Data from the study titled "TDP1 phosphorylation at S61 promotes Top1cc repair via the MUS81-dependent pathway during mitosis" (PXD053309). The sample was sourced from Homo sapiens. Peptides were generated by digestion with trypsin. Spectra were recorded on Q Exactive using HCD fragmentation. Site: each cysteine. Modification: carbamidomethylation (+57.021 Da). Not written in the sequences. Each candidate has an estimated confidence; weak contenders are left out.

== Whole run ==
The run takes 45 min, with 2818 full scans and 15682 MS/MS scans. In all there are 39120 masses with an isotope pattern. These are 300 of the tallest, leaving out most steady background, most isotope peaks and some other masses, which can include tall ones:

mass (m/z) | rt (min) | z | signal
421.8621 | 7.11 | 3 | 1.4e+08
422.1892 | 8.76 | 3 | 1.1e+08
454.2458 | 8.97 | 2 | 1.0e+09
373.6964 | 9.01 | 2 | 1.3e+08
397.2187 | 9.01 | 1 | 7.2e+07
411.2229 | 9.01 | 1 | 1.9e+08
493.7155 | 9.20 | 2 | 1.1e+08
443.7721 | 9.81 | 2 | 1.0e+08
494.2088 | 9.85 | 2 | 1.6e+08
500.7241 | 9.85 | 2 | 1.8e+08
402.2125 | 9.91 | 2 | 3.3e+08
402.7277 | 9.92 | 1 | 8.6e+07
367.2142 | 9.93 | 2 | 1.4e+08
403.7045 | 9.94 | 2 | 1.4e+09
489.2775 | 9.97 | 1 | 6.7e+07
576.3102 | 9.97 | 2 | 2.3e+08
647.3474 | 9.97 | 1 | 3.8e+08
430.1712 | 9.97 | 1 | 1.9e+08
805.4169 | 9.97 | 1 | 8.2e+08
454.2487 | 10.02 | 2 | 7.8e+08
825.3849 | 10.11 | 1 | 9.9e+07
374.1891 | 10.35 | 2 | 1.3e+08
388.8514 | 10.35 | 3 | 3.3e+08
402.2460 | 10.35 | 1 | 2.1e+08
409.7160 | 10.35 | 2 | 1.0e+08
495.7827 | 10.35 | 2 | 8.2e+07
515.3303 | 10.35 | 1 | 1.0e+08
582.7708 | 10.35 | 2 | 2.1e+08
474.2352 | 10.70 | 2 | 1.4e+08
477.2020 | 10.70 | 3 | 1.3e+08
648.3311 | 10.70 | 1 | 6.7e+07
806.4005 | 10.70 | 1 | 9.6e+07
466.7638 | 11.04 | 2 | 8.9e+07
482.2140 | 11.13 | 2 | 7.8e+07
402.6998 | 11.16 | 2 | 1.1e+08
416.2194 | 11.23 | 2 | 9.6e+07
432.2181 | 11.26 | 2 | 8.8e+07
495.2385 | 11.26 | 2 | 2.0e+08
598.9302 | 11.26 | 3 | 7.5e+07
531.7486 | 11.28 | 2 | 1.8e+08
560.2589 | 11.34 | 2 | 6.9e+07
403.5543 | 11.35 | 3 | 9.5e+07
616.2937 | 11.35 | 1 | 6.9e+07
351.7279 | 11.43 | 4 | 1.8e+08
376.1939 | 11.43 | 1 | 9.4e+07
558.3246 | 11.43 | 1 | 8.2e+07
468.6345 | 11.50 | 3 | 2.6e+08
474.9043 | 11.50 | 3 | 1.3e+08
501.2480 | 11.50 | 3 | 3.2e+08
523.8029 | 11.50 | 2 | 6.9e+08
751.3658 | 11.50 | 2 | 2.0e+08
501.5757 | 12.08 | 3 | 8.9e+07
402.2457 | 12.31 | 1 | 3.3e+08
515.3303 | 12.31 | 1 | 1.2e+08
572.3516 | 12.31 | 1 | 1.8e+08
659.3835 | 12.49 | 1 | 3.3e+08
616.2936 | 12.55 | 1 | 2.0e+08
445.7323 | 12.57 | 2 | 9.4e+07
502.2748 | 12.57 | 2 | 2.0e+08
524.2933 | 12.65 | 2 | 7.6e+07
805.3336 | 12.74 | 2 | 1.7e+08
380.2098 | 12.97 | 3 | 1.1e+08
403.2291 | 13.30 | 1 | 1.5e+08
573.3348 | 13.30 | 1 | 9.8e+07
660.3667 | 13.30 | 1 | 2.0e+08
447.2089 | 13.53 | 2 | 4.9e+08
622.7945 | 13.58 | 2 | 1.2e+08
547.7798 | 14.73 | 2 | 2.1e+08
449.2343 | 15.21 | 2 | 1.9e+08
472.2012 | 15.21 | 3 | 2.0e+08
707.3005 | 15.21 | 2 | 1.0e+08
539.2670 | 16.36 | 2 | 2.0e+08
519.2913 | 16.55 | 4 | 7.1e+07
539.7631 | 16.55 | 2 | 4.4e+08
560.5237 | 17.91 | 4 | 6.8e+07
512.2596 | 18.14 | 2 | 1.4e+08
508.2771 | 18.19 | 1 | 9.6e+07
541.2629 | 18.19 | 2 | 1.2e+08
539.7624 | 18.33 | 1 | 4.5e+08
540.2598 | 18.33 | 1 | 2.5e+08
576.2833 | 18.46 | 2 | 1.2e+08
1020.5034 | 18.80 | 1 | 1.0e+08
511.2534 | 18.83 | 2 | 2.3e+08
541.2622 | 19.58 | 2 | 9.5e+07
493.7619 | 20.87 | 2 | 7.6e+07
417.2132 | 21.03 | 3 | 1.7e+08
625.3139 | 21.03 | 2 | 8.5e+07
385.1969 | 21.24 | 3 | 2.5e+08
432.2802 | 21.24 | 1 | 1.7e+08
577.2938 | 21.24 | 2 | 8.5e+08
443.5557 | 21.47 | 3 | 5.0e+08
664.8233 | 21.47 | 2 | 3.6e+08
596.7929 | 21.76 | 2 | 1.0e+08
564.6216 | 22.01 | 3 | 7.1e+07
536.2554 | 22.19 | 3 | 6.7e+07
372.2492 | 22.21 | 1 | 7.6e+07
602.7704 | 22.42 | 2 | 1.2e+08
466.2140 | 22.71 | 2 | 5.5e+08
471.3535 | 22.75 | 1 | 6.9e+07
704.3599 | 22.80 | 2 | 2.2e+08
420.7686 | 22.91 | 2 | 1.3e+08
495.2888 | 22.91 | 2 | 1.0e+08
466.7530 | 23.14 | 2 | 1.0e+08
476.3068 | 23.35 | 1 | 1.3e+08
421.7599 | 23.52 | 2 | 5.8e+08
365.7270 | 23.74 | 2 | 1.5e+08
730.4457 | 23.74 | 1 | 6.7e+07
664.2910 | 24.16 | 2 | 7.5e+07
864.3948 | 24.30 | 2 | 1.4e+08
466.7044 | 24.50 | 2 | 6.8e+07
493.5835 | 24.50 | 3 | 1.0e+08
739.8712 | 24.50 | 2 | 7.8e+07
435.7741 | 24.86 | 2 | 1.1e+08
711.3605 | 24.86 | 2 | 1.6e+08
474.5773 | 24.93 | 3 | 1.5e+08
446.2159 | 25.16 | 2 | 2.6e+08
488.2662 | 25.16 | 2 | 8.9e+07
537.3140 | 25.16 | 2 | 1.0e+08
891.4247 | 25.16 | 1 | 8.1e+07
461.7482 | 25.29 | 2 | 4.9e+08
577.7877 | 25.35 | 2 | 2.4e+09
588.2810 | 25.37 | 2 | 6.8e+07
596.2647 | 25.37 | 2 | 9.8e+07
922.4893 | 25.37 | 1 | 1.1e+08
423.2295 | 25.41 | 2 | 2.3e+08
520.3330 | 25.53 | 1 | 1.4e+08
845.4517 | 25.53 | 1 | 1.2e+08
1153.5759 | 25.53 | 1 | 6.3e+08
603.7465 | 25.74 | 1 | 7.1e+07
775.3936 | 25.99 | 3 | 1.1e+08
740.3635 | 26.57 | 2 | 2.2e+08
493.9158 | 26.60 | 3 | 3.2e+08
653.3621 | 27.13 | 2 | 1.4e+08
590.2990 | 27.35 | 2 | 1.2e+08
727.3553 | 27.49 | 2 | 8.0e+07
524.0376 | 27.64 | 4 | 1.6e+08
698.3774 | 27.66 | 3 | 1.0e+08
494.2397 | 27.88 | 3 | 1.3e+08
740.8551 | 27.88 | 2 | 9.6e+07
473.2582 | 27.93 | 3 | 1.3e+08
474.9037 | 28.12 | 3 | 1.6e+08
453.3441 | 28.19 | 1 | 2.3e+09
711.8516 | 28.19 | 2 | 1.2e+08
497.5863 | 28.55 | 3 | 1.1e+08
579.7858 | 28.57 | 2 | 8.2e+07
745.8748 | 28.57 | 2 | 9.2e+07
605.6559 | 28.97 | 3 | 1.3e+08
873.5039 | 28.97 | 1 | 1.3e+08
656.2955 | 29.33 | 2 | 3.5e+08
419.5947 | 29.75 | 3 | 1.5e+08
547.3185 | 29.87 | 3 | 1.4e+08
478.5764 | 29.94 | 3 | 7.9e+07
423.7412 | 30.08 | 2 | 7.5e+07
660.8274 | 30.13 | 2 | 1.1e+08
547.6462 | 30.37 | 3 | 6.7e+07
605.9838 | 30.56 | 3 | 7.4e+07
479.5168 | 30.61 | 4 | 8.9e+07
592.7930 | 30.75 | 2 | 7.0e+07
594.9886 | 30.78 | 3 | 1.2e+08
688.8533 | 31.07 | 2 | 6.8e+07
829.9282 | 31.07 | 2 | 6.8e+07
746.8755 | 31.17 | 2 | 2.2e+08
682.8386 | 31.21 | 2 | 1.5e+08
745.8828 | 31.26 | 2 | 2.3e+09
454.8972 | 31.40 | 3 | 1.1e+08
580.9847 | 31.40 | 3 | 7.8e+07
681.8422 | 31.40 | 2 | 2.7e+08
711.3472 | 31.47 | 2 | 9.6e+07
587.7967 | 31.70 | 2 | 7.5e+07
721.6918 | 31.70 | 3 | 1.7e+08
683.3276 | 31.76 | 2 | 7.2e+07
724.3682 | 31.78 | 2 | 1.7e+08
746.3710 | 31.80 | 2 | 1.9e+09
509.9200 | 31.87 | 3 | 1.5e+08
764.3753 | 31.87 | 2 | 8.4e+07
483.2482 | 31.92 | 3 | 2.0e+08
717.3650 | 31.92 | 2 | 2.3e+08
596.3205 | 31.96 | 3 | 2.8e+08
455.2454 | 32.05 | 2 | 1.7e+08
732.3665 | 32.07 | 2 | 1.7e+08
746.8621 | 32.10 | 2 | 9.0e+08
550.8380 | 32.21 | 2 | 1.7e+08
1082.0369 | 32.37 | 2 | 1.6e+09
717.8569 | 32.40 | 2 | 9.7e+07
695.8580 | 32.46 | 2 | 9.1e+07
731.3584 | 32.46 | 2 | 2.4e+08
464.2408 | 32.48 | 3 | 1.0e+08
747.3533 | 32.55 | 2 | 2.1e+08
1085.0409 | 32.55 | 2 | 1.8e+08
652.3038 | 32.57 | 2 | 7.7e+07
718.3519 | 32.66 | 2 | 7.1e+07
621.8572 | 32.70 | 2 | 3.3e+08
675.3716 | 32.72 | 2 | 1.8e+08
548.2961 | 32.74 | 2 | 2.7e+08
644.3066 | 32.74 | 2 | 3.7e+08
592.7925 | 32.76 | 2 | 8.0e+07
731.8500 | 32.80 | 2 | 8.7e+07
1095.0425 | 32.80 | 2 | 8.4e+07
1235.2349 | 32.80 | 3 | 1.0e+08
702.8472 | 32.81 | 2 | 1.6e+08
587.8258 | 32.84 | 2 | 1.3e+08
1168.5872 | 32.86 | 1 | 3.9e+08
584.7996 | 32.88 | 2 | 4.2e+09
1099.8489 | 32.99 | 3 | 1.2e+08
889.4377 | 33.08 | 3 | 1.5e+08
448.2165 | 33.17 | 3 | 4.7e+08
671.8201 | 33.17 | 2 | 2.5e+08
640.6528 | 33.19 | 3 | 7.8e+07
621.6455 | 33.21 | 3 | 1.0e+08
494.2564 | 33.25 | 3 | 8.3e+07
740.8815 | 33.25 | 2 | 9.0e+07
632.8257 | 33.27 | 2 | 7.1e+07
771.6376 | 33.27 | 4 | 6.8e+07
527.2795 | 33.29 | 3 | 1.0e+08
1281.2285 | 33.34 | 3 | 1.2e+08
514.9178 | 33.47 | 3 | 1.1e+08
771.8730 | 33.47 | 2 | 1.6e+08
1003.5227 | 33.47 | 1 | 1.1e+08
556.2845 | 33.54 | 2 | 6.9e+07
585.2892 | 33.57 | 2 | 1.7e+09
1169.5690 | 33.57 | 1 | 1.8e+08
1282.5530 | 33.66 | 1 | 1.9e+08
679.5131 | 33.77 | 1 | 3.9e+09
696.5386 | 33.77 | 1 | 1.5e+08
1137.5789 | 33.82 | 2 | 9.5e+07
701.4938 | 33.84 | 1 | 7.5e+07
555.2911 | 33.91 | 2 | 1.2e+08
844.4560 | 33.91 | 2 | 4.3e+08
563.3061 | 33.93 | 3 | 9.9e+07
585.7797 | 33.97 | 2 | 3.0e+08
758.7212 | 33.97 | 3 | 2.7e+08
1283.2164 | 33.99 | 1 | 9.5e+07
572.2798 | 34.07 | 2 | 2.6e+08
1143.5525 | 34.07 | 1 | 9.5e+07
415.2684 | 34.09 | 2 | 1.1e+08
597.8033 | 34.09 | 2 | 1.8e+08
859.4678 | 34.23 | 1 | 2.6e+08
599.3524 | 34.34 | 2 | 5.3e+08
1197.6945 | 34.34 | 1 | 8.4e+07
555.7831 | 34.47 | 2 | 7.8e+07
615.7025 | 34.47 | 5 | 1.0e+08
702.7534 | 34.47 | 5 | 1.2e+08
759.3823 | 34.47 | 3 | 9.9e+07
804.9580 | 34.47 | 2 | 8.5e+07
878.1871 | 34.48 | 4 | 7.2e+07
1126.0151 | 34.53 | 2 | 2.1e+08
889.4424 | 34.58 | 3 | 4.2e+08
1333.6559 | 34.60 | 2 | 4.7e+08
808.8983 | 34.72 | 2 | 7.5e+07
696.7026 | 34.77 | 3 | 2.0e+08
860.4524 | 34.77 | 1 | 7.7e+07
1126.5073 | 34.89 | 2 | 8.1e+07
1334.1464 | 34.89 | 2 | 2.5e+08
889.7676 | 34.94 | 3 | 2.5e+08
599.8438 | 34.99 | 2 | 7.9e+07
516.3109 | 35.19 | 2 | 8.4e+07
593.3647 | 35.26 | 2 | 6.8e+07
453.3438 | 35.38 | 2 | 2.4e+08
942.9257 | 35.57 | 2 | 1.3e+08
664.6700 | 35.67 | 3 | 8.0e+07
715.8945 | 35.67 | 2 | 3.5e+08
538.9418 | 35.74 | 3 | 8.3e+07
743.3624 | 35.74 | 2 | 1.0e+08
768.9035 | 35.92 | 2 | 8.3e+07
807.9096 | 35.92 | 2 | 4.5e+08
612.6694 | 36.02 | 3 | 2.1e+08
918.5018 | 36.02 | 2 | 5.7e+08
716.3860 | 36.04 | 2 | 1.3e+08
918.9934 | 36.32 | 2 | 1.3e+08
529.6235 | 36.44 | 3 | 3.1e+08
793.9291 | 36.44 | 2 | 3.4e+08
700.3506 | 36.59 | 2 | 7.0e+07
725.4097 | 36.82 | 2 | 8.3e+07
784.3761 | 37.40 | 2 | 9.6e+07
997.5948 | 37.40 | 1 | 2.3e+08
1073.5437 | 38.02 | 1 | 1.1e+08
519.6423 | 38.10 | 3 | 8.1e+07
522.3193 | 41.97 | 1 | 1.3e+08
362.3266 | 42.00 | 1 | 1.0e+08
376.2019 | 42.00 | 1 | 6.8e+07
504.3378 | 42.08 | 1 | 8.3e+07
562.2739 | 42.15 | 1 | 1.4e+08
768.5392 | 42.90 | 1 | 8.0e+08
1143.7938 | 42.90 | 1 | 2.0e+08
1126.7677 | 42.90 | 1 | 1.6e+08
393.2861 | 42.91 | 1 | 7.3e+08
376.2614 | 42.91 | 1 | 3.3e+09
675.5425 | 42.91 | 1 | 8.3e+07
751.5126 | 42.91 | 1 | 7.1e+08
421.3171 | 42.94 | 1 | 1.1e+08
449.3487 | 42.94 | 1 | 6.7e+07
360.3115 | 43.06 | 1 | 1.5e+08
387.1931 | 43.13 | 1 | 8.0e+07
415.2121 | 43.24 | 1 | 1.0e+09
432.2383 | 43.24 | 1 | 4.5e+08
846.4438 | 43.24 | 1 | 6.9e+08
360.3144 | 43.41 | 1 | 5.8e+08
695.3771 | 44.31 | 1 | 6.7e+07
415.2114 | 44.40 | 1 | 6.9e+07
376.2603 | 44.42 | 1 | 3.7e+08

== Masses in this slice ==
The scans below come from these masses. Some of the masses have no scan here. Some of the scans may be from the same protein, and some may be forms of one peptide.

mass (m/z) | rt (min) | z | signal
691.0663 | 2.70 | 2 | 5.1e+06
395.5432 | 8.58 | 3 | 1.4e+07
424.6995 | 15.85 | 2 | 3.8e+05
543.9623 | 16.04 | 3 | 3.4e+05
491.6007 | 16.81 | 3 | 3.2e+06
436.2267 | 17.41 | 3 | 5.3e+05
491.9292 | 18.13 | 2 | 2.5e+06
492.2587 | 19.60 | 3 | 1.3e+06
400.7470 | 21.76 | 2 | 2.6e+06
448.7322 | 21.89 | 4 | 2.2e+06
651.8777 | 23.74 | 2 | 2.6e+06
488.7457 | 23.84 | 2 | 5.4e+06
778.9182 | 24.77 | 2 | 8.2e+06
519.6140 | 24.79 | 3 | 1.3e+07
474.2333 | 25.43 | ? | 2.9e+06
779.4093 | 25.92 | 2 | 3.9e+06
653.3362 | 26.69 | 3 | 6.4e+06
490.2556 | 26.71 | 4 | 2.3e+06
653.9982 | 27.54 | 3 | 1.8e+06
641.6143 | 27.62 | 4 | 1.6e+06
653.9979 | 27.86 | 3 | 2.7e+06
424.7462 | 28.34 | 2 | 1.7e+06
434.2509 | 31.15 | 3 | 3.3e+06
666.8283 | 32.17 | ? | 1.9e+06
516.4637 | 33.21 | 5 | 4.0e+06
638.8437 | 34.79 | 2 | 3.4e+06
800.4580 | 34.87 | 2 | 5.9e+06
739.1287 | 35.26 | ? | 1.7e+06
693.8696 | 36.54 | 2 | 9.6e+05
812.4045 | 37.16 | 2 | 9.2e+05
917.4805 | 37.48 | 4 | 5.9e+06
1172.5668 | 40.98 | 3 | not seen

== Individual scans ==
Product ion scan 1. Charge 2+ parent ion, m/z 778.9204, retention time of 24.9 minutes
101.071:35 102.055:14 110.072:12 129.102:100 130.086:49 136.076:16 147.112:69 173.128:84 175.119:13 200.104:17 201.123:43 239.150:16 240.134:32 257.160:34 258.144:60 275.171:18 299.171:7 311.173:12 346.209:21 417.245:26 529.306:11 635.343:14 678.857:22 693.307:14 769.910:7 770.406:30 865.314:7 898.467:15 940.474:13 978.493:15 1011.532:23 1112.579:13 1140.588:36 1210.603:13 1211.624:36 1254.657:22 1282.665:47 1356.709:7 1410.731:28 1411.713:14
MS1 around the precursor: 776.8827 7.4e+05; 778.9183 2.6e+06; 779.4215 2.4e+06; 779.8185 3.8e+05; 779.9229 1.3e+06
Annotation: 101.071 [Q immonium]; 102.055 [E immonium]; 129.102 [y1-H2O]; 130.086 [y1-NH3]; 147.112 [y1]; 173.128 [a2]; 200.104 [internal AQ]; 201.123 [b2]; 257.160 [y2-H2O]; 258.144 [y2-NH3]; 275.171 [y2]; 346.209 [y3]; 417.245 [y4]; 529.306 [y9(2+)]; 635.343 [y11(2+)]; 678.857 [y12(2+)]; 769.910 [prec-H2O(2+)]; 770.406 [prec-NH3(2+)]; 898.467 [b8]; 1140.588 [b10]; 1211.624 [b11]; 1282.665 [b12]; 1356.709 [y12]; 1410.731 [b13]
Rank 1: TVSPDRLELEAAQK [almost certain]
Protein: Importin subunit beta-1 (KPNB1, Q14974)

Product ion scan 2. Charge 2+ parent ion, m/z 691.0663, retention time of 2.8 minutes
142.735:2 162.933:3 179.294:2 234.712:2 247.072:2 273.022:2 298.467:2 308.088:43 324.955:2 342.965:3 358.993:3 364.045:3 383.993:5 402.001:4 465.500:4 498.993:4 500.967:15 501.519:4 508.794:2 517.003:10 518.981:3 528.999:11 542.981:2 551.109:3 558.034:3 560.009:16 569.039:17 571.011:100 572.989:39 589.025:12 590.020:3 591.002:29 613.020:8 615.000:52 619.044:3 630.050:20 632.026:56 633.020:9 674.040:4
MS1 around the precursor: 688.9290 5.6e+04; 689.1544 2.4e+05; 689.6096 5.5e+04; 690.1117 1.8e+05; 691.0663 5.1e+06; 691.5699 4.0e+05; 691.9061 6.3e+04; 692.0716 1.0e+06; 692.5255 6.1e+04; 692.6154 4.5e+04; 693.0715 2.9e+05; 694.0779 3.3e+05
Annotation: -
Rank 1: no reliable match

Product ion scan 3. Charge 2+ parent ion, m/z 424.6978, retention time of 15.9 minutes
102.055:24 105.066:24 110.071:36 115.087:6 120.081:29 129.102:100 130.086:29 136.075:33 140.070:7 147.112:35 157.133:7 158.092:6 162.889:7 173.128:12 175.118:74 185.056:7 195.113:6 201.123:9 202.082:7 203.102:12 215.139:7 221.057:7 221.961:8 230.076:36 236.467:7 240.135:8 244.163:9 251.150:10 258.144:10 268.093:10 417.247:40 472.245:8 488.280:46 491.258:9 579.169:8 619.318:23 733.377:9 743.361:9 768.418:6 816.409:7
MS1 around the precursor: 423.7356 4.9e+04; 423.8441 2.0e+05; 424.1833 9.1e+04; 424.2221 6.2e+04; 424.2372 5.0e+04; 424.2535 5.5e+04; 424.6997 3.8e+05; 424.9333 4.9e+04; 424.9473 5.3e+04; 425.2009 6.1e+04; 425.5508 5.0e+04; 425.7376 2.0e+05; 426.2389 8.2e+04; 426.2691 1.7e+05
Annotation: 158.092 [y1-NH3]; 175.118 [y1]; 202.082 [a2]; 230.076 [b2]; 417.247 [y3]; 488.280 [y4]; 619.318 [y5]; 733.377 [y6]
Rank 1: DNMALQ[+0.9840]R [almost certain]
Protein: Stress-70 protein, mitochondrial (HSPA9, P38646)

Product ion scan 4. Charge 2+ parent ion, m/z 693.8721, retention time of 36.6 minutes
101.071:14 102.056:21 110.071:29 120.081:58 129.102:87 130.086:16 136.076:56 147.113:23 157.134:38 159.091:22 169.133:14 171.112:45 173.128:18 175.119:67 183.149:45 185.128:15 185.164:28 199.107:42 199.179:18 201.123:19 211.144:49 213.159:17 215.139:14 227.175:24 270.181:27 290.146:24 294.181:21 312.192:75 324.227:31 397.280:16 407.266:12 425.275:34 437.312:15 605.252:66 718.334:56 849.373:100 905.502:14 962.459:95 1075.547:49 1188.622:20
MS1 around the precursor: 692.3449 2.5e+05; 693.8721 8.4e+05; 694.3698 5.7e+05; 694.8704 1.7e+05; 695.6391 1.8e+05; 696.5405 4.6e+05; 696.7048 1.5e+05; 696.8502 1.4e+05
Annotation: 102.056 [E immonium]; 171.112 [a2]; 175.119 [y1]; 183.149 [internal PL-CO]; 199.107 [b2]; 199.179 [internal LL-CO]; 211.144 [internal PL]; 227.175 [internal LL]; 290.146 [y2]; 294.181 [b3-H2O]; 312.192 [b3]; 324.227 [internal PLL]; 397.280 [a4]; 407.266 [b4-H2O]; 425.275 [b4]; 437.312 [internal PLLL]; 605.252 [y5]; 718.334 [y6]; 849.373 [y7]; 962.459 [y8]; 1075.547 [y9]; 1188.622 [y10]
Rank 1: TPLLLMLGQ[+0.9840]EDR [highly likely]
Protein: Acylamino-acid-releasing enzyme (APEH, P13798)

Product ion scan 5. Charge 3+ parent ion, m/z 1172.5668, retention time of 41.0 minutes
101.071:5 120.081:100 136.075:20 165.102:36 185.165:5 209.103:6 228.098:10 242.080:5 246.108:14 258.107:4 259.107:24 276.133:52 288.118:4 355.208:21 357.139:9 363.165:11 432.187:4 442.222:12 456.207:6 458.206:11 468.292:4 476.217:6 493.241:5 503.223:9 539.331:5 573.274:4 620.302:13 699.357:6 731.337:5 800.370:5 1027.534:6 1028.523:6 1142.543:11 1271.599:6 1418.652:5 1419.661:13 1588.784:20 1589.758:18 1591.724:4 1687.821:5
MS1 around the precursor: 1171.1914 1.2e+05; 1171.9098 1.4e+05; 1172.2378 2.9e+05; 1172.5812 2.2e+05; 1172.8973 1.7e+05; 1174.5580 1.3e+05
Annotation: 101.071 [Q immonium]; 120.081 [F immonium]; 136.075 [Y immonium]; 209.103 [internal HA]; 228.098 [internal SSA-H2O]; 246.108 [internal SSA]; 259.107 [b2-NH3]; 276.133 [b2]; 288.118 [internal EAS]; 355.208 [y3]; 363.165 [b3]; 432.187 [b4-H2O]; 468.292 [y4]; 503.223 [b5-H2O]; 539.331 [y5]; 620.302 [b6]; 699.357 [y6]; 1027.534 [y9]; 1142.543 [y10]; 1271.599 [y11]; 1418.652 [y12]; 1419.661 [y12 13C]; 1588.784 [y14]; 1687.821 [y15]
Rank 1: FQSSAVMALQ[+0.9840]EASEAYLVGLFEDTNLCAIHAK via the M+1 peak [highly likely]
Protein: Histone H3.2 (H3C15, Q71DI3)

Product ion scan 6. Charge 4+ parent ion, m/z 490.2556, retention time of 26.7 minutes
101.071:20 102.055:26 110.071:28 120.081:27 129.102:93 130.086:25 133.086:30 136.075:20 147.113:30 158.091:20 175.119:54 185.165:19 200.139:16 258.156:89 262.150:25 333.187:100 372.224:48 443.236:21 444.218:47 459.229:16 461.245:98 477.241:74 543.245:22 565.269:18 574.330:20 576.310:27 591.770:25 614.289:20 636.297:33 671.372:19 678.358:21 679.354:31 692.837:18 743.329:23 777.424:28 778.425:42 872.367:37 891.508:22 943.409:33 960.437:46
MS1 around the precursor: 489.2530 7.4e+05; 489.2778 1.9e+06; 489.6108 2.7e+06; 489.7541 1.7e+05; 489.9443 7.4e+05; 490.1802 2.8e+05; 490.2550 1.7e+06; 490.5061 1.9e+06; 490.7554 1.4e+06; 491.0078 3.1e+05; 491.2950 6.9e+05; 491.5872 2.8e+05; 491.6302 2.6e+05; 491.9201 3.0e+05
Annotation: 101.071 [Q immonium]; 102.055 [a1]; 158.091 [y1-NH3]; 175.119 [y1]; 200.139 [internal AK]; 258.156 [a2]; 262.150 [y2]; 333.187 [y3]; 443.236 [y4-H2O]; 444.218 [y4-NH3]; 461.245 [y4]; 543.245 [b4]; 574.330 [y5]; 591.770 [b10-H2O(2+)]; 614.289 [b5]; 636.297 [b11(2+)]; 692.837 [b12(2+)]; 743.329 [b6]; 872.367 [b7]; 943.409 [b8]
Rank 1: ERQEAEEAKEALLQASR [almost certain]
Protein: Moesin (MSN, P26038)

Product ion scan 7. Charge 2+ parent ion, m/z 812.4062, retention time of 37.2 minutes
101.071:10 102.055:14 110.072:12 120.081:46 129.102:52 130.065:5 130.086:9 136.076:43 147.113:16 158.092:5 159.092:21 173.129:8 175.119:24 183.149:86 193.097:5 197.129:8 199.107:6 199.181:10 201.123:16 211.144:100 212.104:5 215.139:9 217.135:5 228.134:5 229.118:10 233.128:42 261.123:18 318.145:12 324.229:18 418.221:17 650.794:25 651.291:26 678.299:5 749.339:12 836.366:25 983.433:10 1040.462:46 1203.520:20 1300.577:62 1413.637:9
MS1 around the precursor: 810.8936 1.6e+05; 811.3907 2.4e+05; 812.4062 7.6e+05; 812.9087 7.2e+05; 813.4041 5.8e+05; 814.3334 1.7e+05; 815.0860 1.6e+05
Annotation: 120.081 [F immonium]; 136.076 [Y immonium]; 158.092 [y1-NH3]; 159.092 [W immonium]; 175.119 [y1]; 183.149 [a2]; 211.144 [b2]; 233.128 [internal PY-CO]; 261.123 [internal PY]; 318.145 [internal PYG]; 324.229 [b3]; 418.221 [y3]; 650.794 [y11(2+)]; 651.291 [y11(2+) 13C]; 678.299 [y5]; 749.339 [y6]; 836.366 [y7]; 983.433 [y8]; 1040.462 [y9]; 1203.520 [y10]; 1300.577 [y11]; 1413.637 [y12]
Rank 1: LPLPYGFSAMQ[+0.9840]GWR [highly likely]
Protein: Protein phosphatase 1G (PPM1G, O15355)

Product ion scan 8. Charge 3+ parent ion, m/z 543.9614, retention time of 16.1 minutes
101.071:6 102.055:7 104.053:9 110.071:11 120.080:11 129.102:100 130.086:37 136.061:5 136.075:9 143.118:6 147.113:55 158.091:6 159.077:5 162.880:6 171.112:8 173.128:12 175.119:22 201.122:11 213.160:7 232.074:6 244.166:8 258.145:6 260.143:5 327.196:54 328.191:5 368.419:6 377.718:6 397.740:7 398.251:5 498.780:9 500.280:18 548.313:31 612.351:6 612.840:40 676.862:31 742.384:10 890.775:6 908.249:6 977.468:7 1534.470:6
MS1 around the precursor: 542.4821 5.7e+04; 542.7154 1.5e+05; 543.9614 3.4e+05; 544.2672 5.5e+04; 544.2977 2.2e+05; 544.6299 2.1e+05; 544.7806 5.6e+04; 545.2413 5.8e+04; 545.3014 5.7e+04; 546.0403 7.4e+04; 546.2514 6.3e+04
Annotation: 101.071 [Q immonium]; 102.055 [E immonium]; 104.053 [M immonium]; 129.102 [y1-H2O]; 130.086 [y1-NH3]; 147.113 [y1]; 260.143 [y2-H2O]; 327.196 [b5(2+)]; 377.718 [b6(2+)]; 498.780 [b8(2+)]; 548.313 [b9(2+)]; 612.840 [b10(2+)]; 676.862 [b11(2+)]; 742.384 [b12(2+)]
Rank 1: RRKPDTIEVQ[+0.9840]QMK [more likely than not]; or RRKPDTIEVQQ[+0.9840]MK [less likely]
Positional isomers that this scan does not fully resolve.
Protein: Moesin (MSN, P26038) (or a close relative)

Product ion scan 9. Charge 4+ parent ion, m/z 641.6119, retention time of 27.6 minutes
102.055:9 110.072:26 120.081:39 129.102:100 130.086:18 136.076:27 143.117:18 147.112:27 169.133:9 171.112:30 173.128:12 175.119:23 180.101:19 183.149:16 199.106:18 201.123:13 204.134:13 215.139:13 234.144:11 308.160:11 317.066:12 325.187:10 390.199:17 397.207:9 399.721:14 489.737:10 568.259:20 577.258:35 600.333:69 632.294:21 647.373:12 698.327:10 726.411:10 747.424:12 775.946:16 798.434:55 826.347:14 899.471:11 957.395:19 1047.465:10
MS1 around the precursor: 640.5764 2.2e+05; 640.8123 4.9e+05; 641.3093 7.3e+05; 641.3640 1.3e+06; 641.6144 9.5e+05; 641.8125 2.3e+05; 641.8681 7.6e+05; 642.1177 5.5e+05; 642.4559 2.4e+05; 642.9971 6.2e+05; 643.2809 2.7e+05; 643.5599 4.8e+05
Annotation: 102.055 [E immonium]; 110.072 [H immonium]; 129.102 [y1-H2O]; 130.086 [y1-NH3]; 136.076 [Y immonium]; 147.112 [y1]; 204.134 [y2]; 390.199 [y4]; 397.207 [internal TPTP]; 399.721 [y8(2+)]; 600.333 [y6]; 647.373 [b11(2+)]; 747.424 [b6]; 775.946 [b14(2+)]; 798.434 [y8]
Rank 1: LKHRPDGKYVVVTGITPTPLGEGK via the M+1 peak [highly likely]
Protein: C-1-tetrahydrofolate synthase, cytoplasmic (MTHFD1, P11586)

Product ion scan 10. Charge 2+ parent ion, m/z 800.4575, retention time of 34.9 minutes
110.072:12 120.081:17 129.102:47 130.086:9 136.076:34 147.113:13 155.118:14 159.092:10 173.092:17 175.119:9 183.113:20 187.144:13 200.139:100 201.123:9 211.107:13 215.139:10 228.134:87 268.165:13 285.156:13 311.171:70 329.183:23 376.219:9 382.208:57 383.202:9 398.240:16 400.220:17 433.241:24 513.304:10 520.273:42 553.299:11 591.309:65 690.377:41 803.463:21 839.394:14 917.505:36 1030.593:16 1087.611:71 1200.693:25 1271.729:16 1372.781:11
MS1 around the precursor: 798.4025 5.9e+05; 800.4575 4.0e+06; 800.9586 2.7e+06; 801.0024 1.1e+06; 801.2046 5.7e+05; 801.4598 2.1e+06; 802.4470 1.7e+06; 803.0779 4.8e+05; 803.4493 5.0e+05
Annotation: 129.102 [y1-H2O]; 130.086 [y1-NH3]; 147.113 [y1]; 173.092 [internal TA]; 187.144 [internal LT-CO]; 200.139 [a2]; 201.123 [y2-NH3]; 211.107 [b2-NH3]; 215.139 [internal LT]; 228.134 [b2]; 285.156 [internal GLN]; 311.171 [b3-H2O]; 329.183 [b3]; 376.219 [y4]; 382.208 [b4-H2O]; 398.240 [internal LGLN]; 400.220 [b4]; 433.241 [y5]; 513.304 [b5]; 520.273 [y6]; 553.299 [b6-NH3]; 591.309 [y7]; 690.377 [y8]; 803.463 [y9]; 917.505 [y10]; 1030.593 [y11]; 1087.611 [y12]; 1200.693 [y13]; 1271.729 [y14]; 1372.781 [y15]
Rank 1: NLTALGLNLVASGGTAK [almost certain]
Protein: Bifunctional purine biosynthesis protein ATIC (ATIC, P31939)

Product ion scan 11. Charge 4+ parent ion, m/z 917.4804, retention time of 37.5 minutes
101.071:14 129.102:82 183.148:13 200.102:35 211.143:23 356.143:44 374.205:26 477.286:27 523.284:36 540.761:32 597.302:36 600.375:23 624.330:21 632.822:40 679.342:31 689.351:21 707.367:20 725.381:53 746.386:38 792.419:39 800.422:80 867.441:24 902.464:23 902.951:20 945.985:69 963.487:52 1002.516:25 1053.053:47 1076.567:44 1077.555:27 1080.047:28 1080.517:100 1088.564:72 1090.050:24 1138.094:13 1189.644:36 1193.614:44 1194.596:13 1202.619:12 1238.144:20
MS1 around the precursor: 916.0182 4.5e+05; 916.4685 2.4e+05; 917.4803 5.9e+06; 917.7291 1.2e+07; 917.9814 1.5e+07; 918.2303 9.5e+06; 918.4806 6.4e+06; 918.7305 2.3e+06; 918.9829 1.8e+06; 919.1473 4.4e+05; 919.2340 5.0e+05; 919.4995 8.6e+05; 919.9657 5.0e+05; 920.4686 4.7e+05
Annotation: 101.071 [Q immonium]; 129.102 [y1-H2O]; 200.102 [internal AQ]; 356.143 [internal PEE]; 477.286 [y4]; 523.284 [b5]; 540.761 [b10(2+)]; 597.302 [b11(2+)]; 624.330 [b6]; 632.822 [b12(2+)]; 679.342 [y6]; 707.367 [b7-H2O]; 725.381 [b7]; 746.386 [b14(2+)]; 792.419 [y7]; 902.464 [y17(2+)]; 945.985 [y18(2+)]; 1002.516 [y19(2+)]; 1053.053 [y20(2+)]; 1076.567 [y10]; 1080.047 [y21-NH3(2+)]; 1080.517 [b10]; 1088.564 [y21(2+)]; 1138.094 [y22(2+)]; 1189.644 [y11]; 1193.614 [b11]
Rank 1: [-17.0265]-QSKPVTTPEEIAQVATISANGDKEIGNIISDAMKK [almost certain]
Protein: 60 kDa heat shock protein, mitochondrial (HSPD1, P10809)

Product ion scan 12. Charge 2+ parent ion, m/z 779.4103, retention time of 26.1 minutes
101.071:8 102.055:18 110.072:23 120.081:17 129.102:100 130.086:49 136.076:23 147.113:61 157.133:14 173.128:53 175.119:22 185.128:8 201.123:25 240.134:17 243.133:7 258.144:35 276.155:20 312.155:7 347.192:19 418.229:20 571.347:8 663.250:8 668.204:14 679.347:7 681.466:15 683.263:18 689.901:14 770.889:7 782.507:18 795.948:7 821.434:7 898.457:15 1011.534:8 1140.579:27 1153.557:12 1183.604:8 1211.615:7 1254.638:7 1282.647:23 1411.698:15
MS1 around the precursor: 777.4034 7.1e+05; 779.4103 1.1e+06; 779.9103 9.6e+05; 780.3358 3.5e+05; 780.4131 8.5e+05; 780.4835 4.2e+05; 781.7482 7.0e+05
Compared with scan 1, this peptide measures about 0.98 Da heavier. Recurring here: scan 1's b2, b8, b10, b11, b12 and y1. Moved by the same mass, divided by the ion's charge: scan 1's b13 to 1411.698, y2 to 276.155, y3 to 347.192, y4 to 418.229, y12(2+) to 679.347.
Annotation: 102.055 [E immonium]; 129.102 [y1-H2O]; 130.086 [y1-NH3]; 147.113 [y1]; 173.128 [a2]; 201.123 [b2]; 243.133 [internal LE]; 258.144 [y2-H2O]; 276.155 [y2]; 347.192 [y3]; 418.229 [y4]; 679.347 [y12(2+)]; 770.889 [prec-NH3(2+)]; 898.457 [b8]; 1011.534 [b9]; 1140.579 [b10]; 1211.615 [b11]; 1282.647 [b12]; 1411.698 [b13]
Rank 1: TVSPDRLELEAAQ[+0.9840]K [almost certain]
Protein: Importin subunit beta-1 (KPNB1, Q14974)

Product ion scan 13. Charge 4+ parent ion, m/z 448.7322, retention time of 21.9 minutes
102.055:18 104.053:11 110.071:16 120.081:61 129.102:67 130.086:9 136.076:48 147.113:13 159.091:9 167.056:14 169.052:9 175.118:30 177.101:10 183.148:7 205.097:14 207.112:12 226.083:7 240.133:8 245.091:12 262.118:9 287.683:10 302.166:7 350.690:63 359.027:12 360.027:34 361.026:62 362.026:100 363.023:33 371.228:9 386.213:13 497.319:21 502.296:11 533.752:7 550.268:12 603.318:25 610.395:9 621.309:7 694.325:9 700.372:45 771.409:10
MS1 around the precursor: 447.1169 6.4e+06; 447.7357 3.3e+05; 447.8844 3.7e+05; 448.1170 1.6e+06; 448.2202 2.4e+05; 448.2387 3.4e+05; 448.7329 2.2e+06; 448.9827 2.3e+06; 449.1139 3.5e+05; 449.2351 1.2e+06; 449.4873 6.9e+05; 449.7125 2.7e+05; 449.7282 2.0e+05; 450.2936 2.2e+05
Annotation: 102.055 [E immonium]; 104.053 [M immonium]; 136.076 [Y immonium]; 175.118 [y1]; 302.166 [y5(2+)]; 350.690 [y6(2+)]; 371.228 [b3]; 603.318 [y5]; 700.372 [y6]; 771.409 [y7]
Rank 1: LKEIYENMAPGENKR [highly likely]
Protein: 26S proteasome non-ATPase regulatory subunit 2 (PSMD2, Q13200)

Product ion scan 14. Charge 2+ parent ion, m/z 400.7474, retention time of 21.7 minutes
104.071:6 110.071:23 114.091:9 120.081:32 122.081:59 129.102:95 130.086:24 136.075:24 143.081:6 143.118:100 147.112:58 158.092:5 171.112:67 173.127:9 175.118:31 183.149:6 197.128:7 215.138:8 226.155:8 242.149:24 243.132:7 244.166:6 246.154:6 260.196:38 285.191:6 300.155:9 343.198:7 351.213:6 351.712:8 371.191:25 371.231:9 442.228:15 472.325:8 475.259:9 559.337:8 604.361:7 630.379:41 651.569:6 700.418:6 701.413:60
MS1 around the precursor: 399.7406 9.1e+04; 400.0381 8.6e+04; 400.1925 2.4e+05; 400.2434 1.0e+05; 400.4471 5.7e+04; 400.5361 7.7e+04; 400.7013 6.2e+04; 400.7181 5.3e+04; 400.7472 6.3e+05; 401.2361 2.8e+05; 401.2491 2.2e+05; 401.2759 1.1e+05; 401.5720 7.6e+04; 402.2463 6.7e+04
Annotation: 129.102 [y1-H2O]; 130.086 [y1-NH3]; 143.081 [internal AA]; 143.118 [a2]; 147.112 [y1]; 171.112 [b2]; 215.138 [internal LQ[+0.9840]-CO]; 242.149 [b3]; 243.132 [internal LQ[+0.9840]]; 260.196 [y2]; 300.155 [internal GLQ[+0.9840]]; 351.213 [y7(2+)]; 371.191 [internal AGLQ[+0.9840]]; 559.337 [y5]; 630.379 [y6]; 701.413 [y7]
Rank 1: VAAGLQ[+0.9840]IK [highly likely]
Protein: Importin subunit beta-1 (KPNB1, Q14974)

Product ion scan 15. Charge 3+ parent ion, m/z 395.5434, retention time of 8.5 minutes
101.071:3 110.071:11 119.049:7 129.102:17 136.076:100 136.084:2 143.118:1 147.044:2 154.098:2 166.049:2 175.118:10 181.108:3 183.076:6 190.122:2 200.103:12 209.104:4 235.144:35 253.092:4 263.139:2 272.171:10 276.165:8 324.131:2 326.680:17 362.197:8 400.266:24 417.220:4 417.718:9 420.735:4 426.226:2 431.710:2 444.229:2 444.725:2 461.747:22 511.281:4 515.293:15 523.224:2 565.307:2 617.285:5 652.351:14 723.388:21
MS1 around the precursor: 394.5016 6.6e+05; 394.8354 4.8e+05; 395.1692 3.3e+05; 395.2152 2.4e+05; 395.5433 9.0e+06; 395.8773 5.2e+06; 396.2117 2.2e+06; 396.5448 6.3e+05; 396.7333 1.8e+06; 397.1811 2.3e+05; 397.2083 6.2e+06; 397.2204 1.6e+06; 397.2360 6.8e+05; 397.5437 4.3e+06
Annotation: 101.071 [Q immonium]; 110.071 [H immonium]; 136.076 [Y immonium]; 175.118 [y1]; 181.108 [internal AH-CO]; 200.103 [internal AQ]; 209.104 [internal AH]; 235.144 [a2]; 253.092 [internal HD]; 263.139 [b2]; 272.171 [y2]; 324.131 [internal AHD]; 326.680 [y5(2+)]; 362.197 [y6(2+)]; 400.266 [y3]; 417.220 [y7-H2O(2+)]; 417.718 [y7-NH3(2+)]; 426.226 [y7(2+)]; 444.229 [b4-H2O]; 461.747 [y8(2+)]; 511.281 [y9(2+)]; 515.293 [y4]; 652.351 [y5]; 723.388 [y6]
Rank 1: YVAQAHDKPR [almost certain]
Protein: Heat shock protein 75 kDa, mitochondrial (TRAP1, Q12931)

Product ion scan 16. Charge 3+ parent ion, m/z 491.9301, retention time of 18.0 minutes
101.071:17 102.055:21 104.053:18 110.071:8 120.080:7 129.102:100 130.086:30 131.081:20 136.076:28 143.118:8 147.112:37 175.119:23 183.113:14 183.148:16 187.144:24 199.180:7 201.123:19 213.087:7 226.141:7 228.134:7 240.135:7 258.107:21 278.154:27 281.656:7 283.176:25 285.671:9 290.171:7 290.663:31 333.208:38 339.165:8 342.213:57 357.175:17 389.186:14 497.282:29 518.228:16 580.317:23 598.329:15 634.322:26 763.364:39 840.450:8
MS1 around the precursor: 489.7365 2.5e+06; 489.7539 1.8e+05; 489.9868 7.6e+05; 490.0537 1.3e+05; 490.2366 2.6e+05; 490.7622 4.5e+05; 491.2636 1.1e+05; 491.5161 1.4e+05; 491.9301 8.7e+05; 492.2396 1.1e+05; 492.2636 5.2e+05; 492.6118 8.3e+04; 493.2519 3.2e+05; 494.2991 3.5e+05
Annotation: 101.071 [Q immonium]; 102.055 [E immonium]; 104.053 [M immonium]; 129.102 [y1-H2O]; 130.086 [y1-NH3]; 147.112 [y1]; 278.154 [y2]; 290.663 [b5-H2O(2+)]; 339.165 [internal EVQ-H2O]; 357.175 [internal EVQ]; 389.186 [y3-H2O]; 497.282 [b4]; 518.228 [y4-NH3]; 580.317 [b5-H2O]; 598.329 [b5]; 634.322 [y5]; 763.364 [y6]; 840.450 [b7]
Rank 1: RKPDTIEVQQ[+0.9840]MK [more likely than not]; or RKPDTIEVQ[+0.9840]QMK [less likely]
Positional isomers that this scan does not fully resolve.
Protein: Moesin (MSN, P26038) (or a close relative)

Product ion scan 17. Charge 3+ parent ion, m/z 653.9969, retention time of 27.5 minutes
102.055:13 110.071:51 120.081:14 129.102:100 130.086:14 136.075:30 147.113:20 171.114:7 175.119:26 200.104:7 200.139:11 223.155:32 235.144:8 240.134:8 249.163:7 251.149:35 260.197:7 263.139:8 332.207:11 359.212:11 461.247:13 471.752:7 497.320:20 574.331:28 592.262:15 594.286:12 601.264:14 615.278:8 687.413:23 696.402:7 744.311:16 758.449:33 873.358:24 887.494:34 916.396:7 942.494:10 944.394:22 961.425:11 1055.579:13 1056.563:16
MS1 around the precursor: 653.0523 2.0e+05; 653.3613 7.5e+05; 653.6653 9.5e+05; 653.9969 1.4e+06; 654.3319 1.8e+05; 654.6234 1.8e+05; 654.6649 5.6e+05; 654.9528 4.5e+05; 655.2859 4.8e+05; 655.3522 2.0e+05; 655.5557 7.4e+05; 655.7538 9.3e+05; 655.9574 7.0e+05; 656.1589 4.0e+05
Annotation: 102.055 [a1]; 175.119 [y1]; 461.247 [y4]; 574.331 [y5]; 592.262 [b10-H2O(2+)]; 601.264 [b10(2+)]; 615.278 [b5]; 687.413 [y6]; 744.311 [b6]; 758.449 [y7]; 873.358 [b7]; 887.494 [y8]; 916.396 [a8]; 944.394 [b8]
Rank 1: ERQ[+0.9840]EAEEAKEALLQASR via the M+1 peak [about even]
Protein: Moesin (MSN, P26038), if the peptide is right

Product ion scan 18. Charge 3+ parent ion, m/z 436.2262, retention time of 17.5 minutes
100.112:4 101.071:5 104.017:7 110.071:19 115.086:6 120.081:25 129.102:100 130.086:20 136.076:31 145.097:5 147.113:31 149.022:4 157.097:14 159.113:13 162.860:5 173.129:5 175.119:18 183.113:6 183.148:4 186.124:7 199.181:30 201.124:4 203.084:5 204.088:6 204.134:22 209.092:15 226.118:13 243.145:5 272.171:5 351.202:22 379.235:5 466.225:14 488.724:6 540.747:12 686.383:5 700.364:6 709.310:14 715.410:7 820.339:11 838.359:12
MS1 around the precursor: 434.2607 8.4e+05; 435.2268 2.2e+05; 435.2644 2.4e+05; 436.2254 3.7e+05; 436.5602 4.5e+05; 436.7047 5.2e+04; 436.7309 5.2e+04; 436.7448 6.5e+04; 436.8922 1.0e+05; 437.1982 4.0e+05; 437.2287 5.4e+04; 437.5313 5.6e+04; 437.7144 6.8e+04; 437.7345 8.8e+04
Annotation: 101.071 [Q immonium]; 120.081 [F immonium]; 129.102 [y1-H2O]; 130.086 [y1-NH3]; 147.113 [y1]; 186.124 [y2-H2O]; 199.181 [a2]; 204.134 [y2]; 351.202 [y3]; 466.225 [y4]; 540.747 [y9(2+)]; 709.310 [y6]; 820.339 [y7-H2O]; 838.359 [y7]
Rank 1: ILNKQ[+0.9840]QDDFGK [more likely than not]; or ILNKQQ[+0.9840]DDFGK [less likely]; or ILN[+0.9840]KQQDDFGK [less likely]
Positional isomers that this scan does not fully resolve.
Protein: Serotransferrin (TF, Q29443, Bos taurus), a common contaminant

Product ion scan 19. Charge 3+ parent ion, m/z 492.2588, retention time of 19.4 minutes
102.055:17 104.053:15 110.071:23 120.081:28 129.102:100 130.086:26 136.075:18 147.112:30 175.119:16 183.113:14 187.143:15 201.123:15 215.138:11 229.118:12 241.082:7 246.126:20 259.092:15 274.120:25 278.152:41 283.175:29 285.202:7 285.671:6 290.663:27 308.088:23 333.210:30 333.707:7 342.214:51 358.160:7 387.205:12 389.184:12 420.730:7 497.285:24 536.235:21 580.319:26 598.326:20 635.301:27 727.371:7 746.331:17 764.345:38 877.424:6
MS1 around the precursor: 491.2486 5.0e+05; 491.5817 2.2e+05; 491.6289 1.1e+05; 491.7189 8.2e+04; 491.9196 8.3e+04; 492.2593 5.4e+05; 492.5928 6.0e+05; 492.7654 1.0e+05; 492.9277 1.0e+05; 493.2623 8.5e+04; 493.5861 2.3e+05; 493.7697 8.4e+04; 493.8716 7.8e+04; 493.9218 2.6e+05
Annotation: 102.055 [E immonium]; 104.053 [M immonium]; 129.102 [y1-H2O]; 130.086 [y1-NH3]; 147.112 [y1]; 278.152 [y2]; 285.202 [b2]; 290.663 [b5-H2O(2+)]; 358.160 [internal EVQ[+0.9840]]; 389.184 [y3-H2O]; 420.730 [b7(2+)]; 497.285 [b4]; 536.235 [y4]; 580.319 [b5-H2O]; 598.326 [b5]; 635.301 [y5]; 746.331 [y6-H2O]; 764.345 [y6]; 877.424 [y7]
Rank 1: RKPDTIEVQ[+0.9840]Q[+0.9840]MK [almost certain]
Protein: Moesin (MSN, P26038) (or a close relative)

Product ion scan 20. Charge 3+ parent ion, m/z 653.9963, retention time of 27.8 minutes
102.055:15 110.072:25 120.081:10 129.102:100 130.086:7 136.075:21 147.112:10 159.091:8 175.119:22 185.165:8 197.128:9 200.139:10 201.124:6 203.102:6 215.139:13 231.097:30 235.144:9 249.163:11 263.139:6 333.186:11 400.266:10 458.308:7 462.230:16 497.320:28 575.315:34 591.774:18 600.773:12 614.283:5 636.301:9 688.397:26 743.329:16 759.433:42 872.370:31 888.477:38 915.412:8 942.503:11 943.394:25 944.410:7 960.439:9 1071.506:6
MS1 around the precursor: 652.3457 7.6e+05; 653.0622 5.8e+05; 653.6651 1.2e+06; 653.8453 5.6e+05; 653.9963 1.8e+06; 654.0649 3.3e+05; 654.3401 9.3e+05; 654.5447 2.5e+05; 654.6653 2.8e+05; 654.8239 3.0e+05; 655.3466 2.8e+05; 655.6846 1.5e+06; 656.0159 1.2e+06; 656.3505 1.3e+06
Annotation: 102.055 [a1]; 175.119 [y1]; 200.139 [internal AK]; 333.186 [y3]; 462.230 [y4]; 575.315 [y5]; 591.774 [b10-H2O(2+)]; 600.773 [b10(2+)]; 614.283 [b5]; 636.301 [b11(2+)]; 688.397 [y6]; 743.329 [b6]; 759.433 [y7]; 872.370 [b7]; 888.477 [y8]; 1071.506 [b9]
Rank 1: ERQEAEEAKEALLQ[+0.9840]ASR via the M+1 peak [highly likely]
Protein: Moesin (MSN, P26038)

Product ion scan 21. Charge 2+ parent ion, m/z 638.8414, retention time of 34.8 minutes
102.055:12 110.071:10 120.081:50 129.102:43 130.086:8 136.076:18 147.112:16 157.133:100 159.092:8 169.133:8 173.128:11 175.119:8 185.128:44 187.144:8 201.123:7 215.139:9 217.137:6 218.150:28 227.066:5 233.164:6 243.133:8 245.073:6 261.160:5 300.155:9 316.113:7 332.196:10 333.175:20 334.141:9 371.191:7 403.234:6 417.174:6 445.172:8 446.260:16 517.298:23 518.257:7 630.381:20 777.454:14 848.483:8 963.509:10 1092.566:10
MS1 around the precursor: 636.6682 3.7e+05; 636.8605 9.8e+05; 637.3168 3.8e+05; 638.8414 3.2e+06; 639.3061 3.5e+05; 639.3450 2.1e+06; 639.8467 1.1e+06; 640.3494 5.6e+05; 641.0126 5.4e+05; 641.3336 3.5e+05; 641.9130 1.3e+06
Annotation: 102.055 [E immonium]; 120.081 [F immonium]; 129.102 [y1-H2O]; 130.086 [y1-NH3]; 147.112 [y1]; 157.133 [a2]; 185.128 [b2]; 201.123 [y2-NH3]; 215.139 [internal LE-CO]; 218.150 [y2]; 233.164 [internal FL-CO]; 243.133 [internal LE]; 261.160 [internal FL]; 300.155 [internal AID]; 316.113 [internal EDA]; 332.196 [internal AFL]; 333.175 [y3]; 334.141 [internal DAF]; 371.191 [internal AIDA]; 403.234 [internal AFLA]; 446.260 [y4]; 517.298 [y5]; 630.381 [y6]; 777.454 [y7]; 848.483 [y8]; 963.509 [y9]; 1092.566 [y10]
Rank 1: ALEDAFLAIDAK [almost certain]
Protein: Protein phosphatase 1G (PPM1G, O15355)

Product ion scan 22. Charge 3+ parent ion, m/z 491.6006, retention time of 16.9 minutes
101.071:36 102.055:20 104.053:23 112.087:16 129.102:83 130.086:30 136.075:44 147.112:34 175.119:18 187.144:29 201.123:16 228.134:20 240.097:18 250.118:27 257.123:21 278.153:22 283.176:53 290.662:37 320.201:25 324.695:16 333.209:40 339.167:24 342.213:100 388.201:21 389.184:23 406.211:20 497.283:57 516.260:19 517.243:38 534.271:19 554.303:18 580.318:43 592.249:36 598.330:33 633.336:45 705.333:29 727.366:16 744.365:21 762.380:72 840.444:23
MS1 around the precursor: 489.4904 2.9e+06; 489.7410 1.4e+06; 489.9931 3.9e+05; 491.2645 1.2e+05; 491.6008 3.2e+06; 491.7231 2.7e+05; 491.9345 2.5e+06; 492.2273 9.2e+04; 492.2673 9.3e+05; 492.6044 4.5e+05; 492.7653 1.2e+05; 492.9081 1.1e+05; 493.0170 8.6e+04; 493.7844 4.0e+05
Relative to scan 19, this peptide measures about 1.97 Da lighter. Recurring here: scan 19's b4, b5, y1 and y2. Moved by the same mass: scan 19's y4 to 534.271, y5 to 633.336, y6 to 762.380.
Annotation: 101.071 [Q immonium]; 102.055 [E immonium]; 104.053 [M immonium]; 112.087 [R-NH3 immonium]; 129.102 [y1-H2O]; 130.086 [y1-NH3]; 147.112 [y1]; 228.134 [internal VQ]; 257.123 [internal QQ]; 278.153 [y2]; 290.662 [b5-H2O(2+)]; 388.201 [y3-H2O]; 389.184 [y3-NH3]; 406.211 [y3]; 497.283 [b4]; 516.260 [y4-H2O]; 517.243 [y4-NH3]; 534.271 [y4]; 580.318 [b5-H2O]; 598.330 [b5]; 633.336 [y5]; 744.365 [y6-H2O]; 762.380 [y6]; 840.444 [b7]
Rank 1: RKPDTIEVQQMK [almost certain]
Protein: Moesin (MSN, P26038) (or a close relative)

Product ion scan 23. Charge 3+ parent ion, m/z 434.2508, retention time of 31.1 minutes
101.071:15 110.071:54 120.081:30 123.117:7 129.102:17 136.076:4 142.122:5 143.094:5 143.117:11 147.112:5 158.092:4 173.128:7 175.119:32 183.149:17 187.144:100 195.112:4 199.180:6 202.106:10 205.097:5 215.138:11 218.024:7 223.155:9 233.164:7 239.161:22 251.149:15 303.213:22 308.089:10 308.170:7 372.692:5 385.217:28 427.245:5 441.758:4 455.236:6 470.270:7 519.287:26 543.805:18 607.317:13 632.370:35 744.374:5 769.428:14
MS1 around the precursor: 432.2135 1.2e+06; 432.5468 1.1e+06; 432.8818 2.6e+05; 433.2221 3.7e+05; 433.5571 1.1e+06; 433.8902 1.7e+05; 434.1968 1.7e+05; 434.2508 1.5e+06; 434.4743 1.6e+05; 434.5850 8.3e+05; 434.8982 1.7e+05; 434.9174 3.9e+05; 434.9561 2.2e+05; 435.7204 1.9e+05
Annotation: 110.071 [H immonium]; 120.081 [F immonium]; 158.092 [y1-NH3]; 175.119 [y1]; 187.144 [a2]; 205.097 [internal FG]; 215.138 [b2]; 223.155 [internal LH-CO]; 251.149 [internal LH]; 303.213 [y2]; 308.170 [internal GLH]; 385.217 [y6(2+)]; 441.758 [y7(2+)]; 455.236 [internal FGLH]; 470.270 [y8(2+)]; 519.287 [y4]; 543.805 [y9(2+)]; 632.370 [y5]; 769.428 [y6]
Rank 1: TLFGLHLSQ[+0.9840]KR [almost certain]
Protein: Bifunctional purine biosynthesis protein ATIC (ATIC, P31939)

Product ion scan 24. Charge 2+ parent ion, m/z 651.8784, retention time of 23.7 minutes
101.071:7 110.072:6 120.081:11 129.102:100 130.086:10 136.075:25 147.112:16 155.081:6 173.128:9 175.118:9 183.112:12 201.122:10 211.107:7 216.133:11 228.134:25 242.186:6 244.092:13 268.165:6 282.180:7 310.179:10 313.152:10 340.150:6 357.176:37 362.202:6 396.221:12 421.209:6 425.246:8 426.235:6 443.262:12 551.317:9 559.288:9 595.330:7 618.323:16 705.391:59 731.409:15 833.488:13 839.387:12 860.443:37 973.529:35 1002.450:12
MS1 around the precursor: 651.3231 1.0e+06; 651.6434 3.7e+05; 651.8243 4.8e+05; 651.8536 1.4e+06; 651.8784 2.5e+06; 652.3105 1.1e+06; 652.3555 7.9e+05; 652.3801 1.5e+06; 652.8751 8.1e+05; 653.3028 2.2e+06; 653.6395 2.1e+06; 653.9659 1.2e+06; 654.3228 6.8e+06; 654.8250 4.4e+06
Annotation: 101.071 [Q immonium]; 129.102 [y1-H2O]; 130.086 [y1-NH3]; 136.075 [Y immonium]; 147.112 [y1]; 211.107 [b2-NH3]; 228.134 [b2]; 268.165 [internal PGL]; 340.150 [b3-NH3]; 357.176 [b3]; 396.221 [internal PGLQ]; 421.209 [y3-NH3]; 551.317 [y4]; 559.288 [internal PGLQY]; 595.330 [y10(2+)]; 705.391 [y6]; 833.488 [y7]
Rank 1: LNQ[+0.9840]LKPGLQYK [almost certain]
Protein: Interleukin enhancer-binding factor 3 (ILF3, Q12906)

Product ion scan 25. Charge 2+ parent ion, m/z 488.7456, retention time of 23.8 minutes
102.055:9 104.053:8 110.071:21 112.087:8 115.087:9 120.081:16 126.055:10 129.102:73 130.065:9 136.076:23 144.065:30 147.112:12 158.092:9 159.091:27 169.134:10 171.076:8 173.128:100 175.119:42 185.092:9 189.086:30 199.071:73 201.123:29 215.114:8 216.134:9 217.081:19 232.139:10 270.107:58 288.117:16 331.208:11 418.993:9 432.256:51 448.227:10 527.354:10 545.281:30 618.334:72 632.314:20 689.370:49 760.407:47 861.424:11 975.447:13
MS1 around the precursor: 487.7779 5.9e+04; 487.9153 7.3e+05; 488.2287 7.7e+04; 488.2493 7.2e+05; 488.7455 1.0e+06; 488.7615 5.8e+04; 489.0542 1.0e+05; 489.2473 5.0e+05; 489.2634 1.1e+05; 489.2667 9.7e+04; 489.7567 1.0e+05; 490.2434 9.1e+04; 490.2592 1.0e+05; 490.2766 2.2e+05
Annotation: 112.087 [R-NH3 immonium]; 158.092 [y1-NH3]; 159.091 [W immonium]; 175.119 [y1]; 189.086 [a2]; 199.071 [b2-H2O]; 215.114 [y2-NH3]; 217.081 [b2]; 232.139 [y2]; 270.107 [b3-H2O]; 288.117 [b3]; 331.208 [y3]; 432.256 [y4]; 618.334 [y5]; 689.370 [y6]; 760.407 [y7]
Rank 1: DTAAWTVGR [almost certain]
Protein: Importin subunit beta-1 (KPNB1, Q14974)
Apparently also in the isolation window: SLASKDVESPSWR, 3+, precursor 487.92. Ions: 201.123 [b2]; 448.227 [y3]; 545.281 [y4]; 632.314 [y5]; 975.447 [y8]

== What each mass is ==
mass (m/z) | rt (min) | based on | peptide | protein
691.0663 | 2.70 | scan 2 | unknown | -
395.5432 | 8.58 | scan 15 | YVAQAHDKPR | TRAP1
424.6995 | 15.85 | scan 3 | DNMALQ[+0.9840]R | HSPA9
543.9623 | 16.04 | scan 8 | RRKPDTIEVQ[+0.9840]QMK (site uncertain) | MSN (or a close relative)
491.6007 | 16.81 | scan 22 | RKPDTIEVQQMK | MSN (or a close relative)
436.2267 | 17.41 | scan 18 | ILNKQ[+0.9840]QDDFGK (site uncertain) | TF of Bos taurus, a contaminant
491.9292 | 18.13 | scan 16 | RKPDTIEVQQ[+0.9840]MK (site uncertain) | MSN (or a close relative)
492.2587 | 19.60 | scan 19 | RKPDTIEVQ[+0.9840]Q[+0.9840]MK | MSN (or a close relative)
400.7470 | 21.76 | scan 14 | VAAGLQ[+0.9840]IK | KPNB1
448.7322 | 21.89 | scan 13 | LKEIYENMAPGENKR | PSMD2
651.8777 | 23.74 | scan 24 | LNQ[+0.9840]LKPGLQYK | ILF3
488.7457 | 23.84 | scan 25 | DTAAWTVGR | KPNB1
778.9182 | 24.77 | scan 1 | TVSPDRLELEAAQK | KPNB1
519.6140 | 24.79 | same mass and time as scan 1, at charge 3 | TVSPDRLELEAAQK | KPNB1
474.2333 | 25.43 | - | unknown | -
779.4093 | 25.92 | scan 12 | TVSPDRLELEAAQ[+0.9840]K | KPNB1
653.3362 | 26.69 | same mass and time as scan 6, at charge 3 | ERQEAEEAKEALLQASR | MSN
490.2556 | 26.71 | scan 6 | ERQEAEEAKEALLQASR | MSN
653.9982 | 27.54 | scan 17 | ERQ[+0.9840]EAEEAKEALLQASR via the M+1 peak (only a guess) | MSN, if the peptide is right
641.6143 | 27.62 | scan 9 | LKHRPDGKYVVVTGITPTPLGEGK via the M+1 peak | MTHFD1
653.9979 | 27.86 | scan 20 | ERQEAEEAKEALLQ[+0.9840]ASR via the M+1 peak | MSN
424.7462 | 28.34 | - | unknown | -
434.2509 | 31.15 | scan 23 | TLFGLHLSQ[+0.9840]KR | ATIC
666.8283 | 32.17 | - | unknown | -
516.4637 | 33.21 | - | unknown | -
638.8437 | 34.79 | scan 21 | ALEDAFLAIDAK | PPM1G
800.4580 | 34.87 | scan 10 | NLTALGLNLVASGGTAK | ATIC
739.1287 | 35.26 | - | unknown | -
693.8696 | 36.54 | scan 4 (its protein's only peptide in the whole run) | TPLLLMLGQ[+0.9840]EDR | APEH (rests on one peptide)
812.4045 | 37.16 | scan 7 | LPLPYGFSAMQ[+0.9840]GWR | PPM1G
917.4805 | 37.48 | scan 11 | [-17.0265]-QSKPVTTPEEIAQVATISANGDKEIGNIISDAMKK | HSPD1
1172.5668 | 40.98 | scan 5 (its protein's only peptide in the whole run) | FQSSAVMALQ[+0.9840]EASEAYLVGLFEDTNLCAIHAK via the M+1 peak | H3C15 (rests on one peptide)

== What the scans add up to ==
- Scans 1, 12, 14 and 25: 3 peptides of Importin subunit beta-1 (KPNB1, Q14974). These scans cover residues 10-23, 55-62 and 426-434 of its 876 residues.
- Scans 6, 8, 16, 19, 20 and 22: 3 peptides of Moesin (MSN, P26038). These scans cover residues 294-306 and 392-408 of its 577 residues. 2 of the peptides could also come from a close relative. Scan 17 may belong here too.
- Scans 7 and 21: 2 peptides of Protein phosphatase 1G (PPM1G, O15355). These scans cover residues 23-36 and 93-104 of its 546 residues.
- Scans 10 and 23: 2 peptides of Bifunctional purine biosynthesis protein ATIC (ATIC, P31939). These scans cover residues 23-39 and 380-390 of its 592 residues.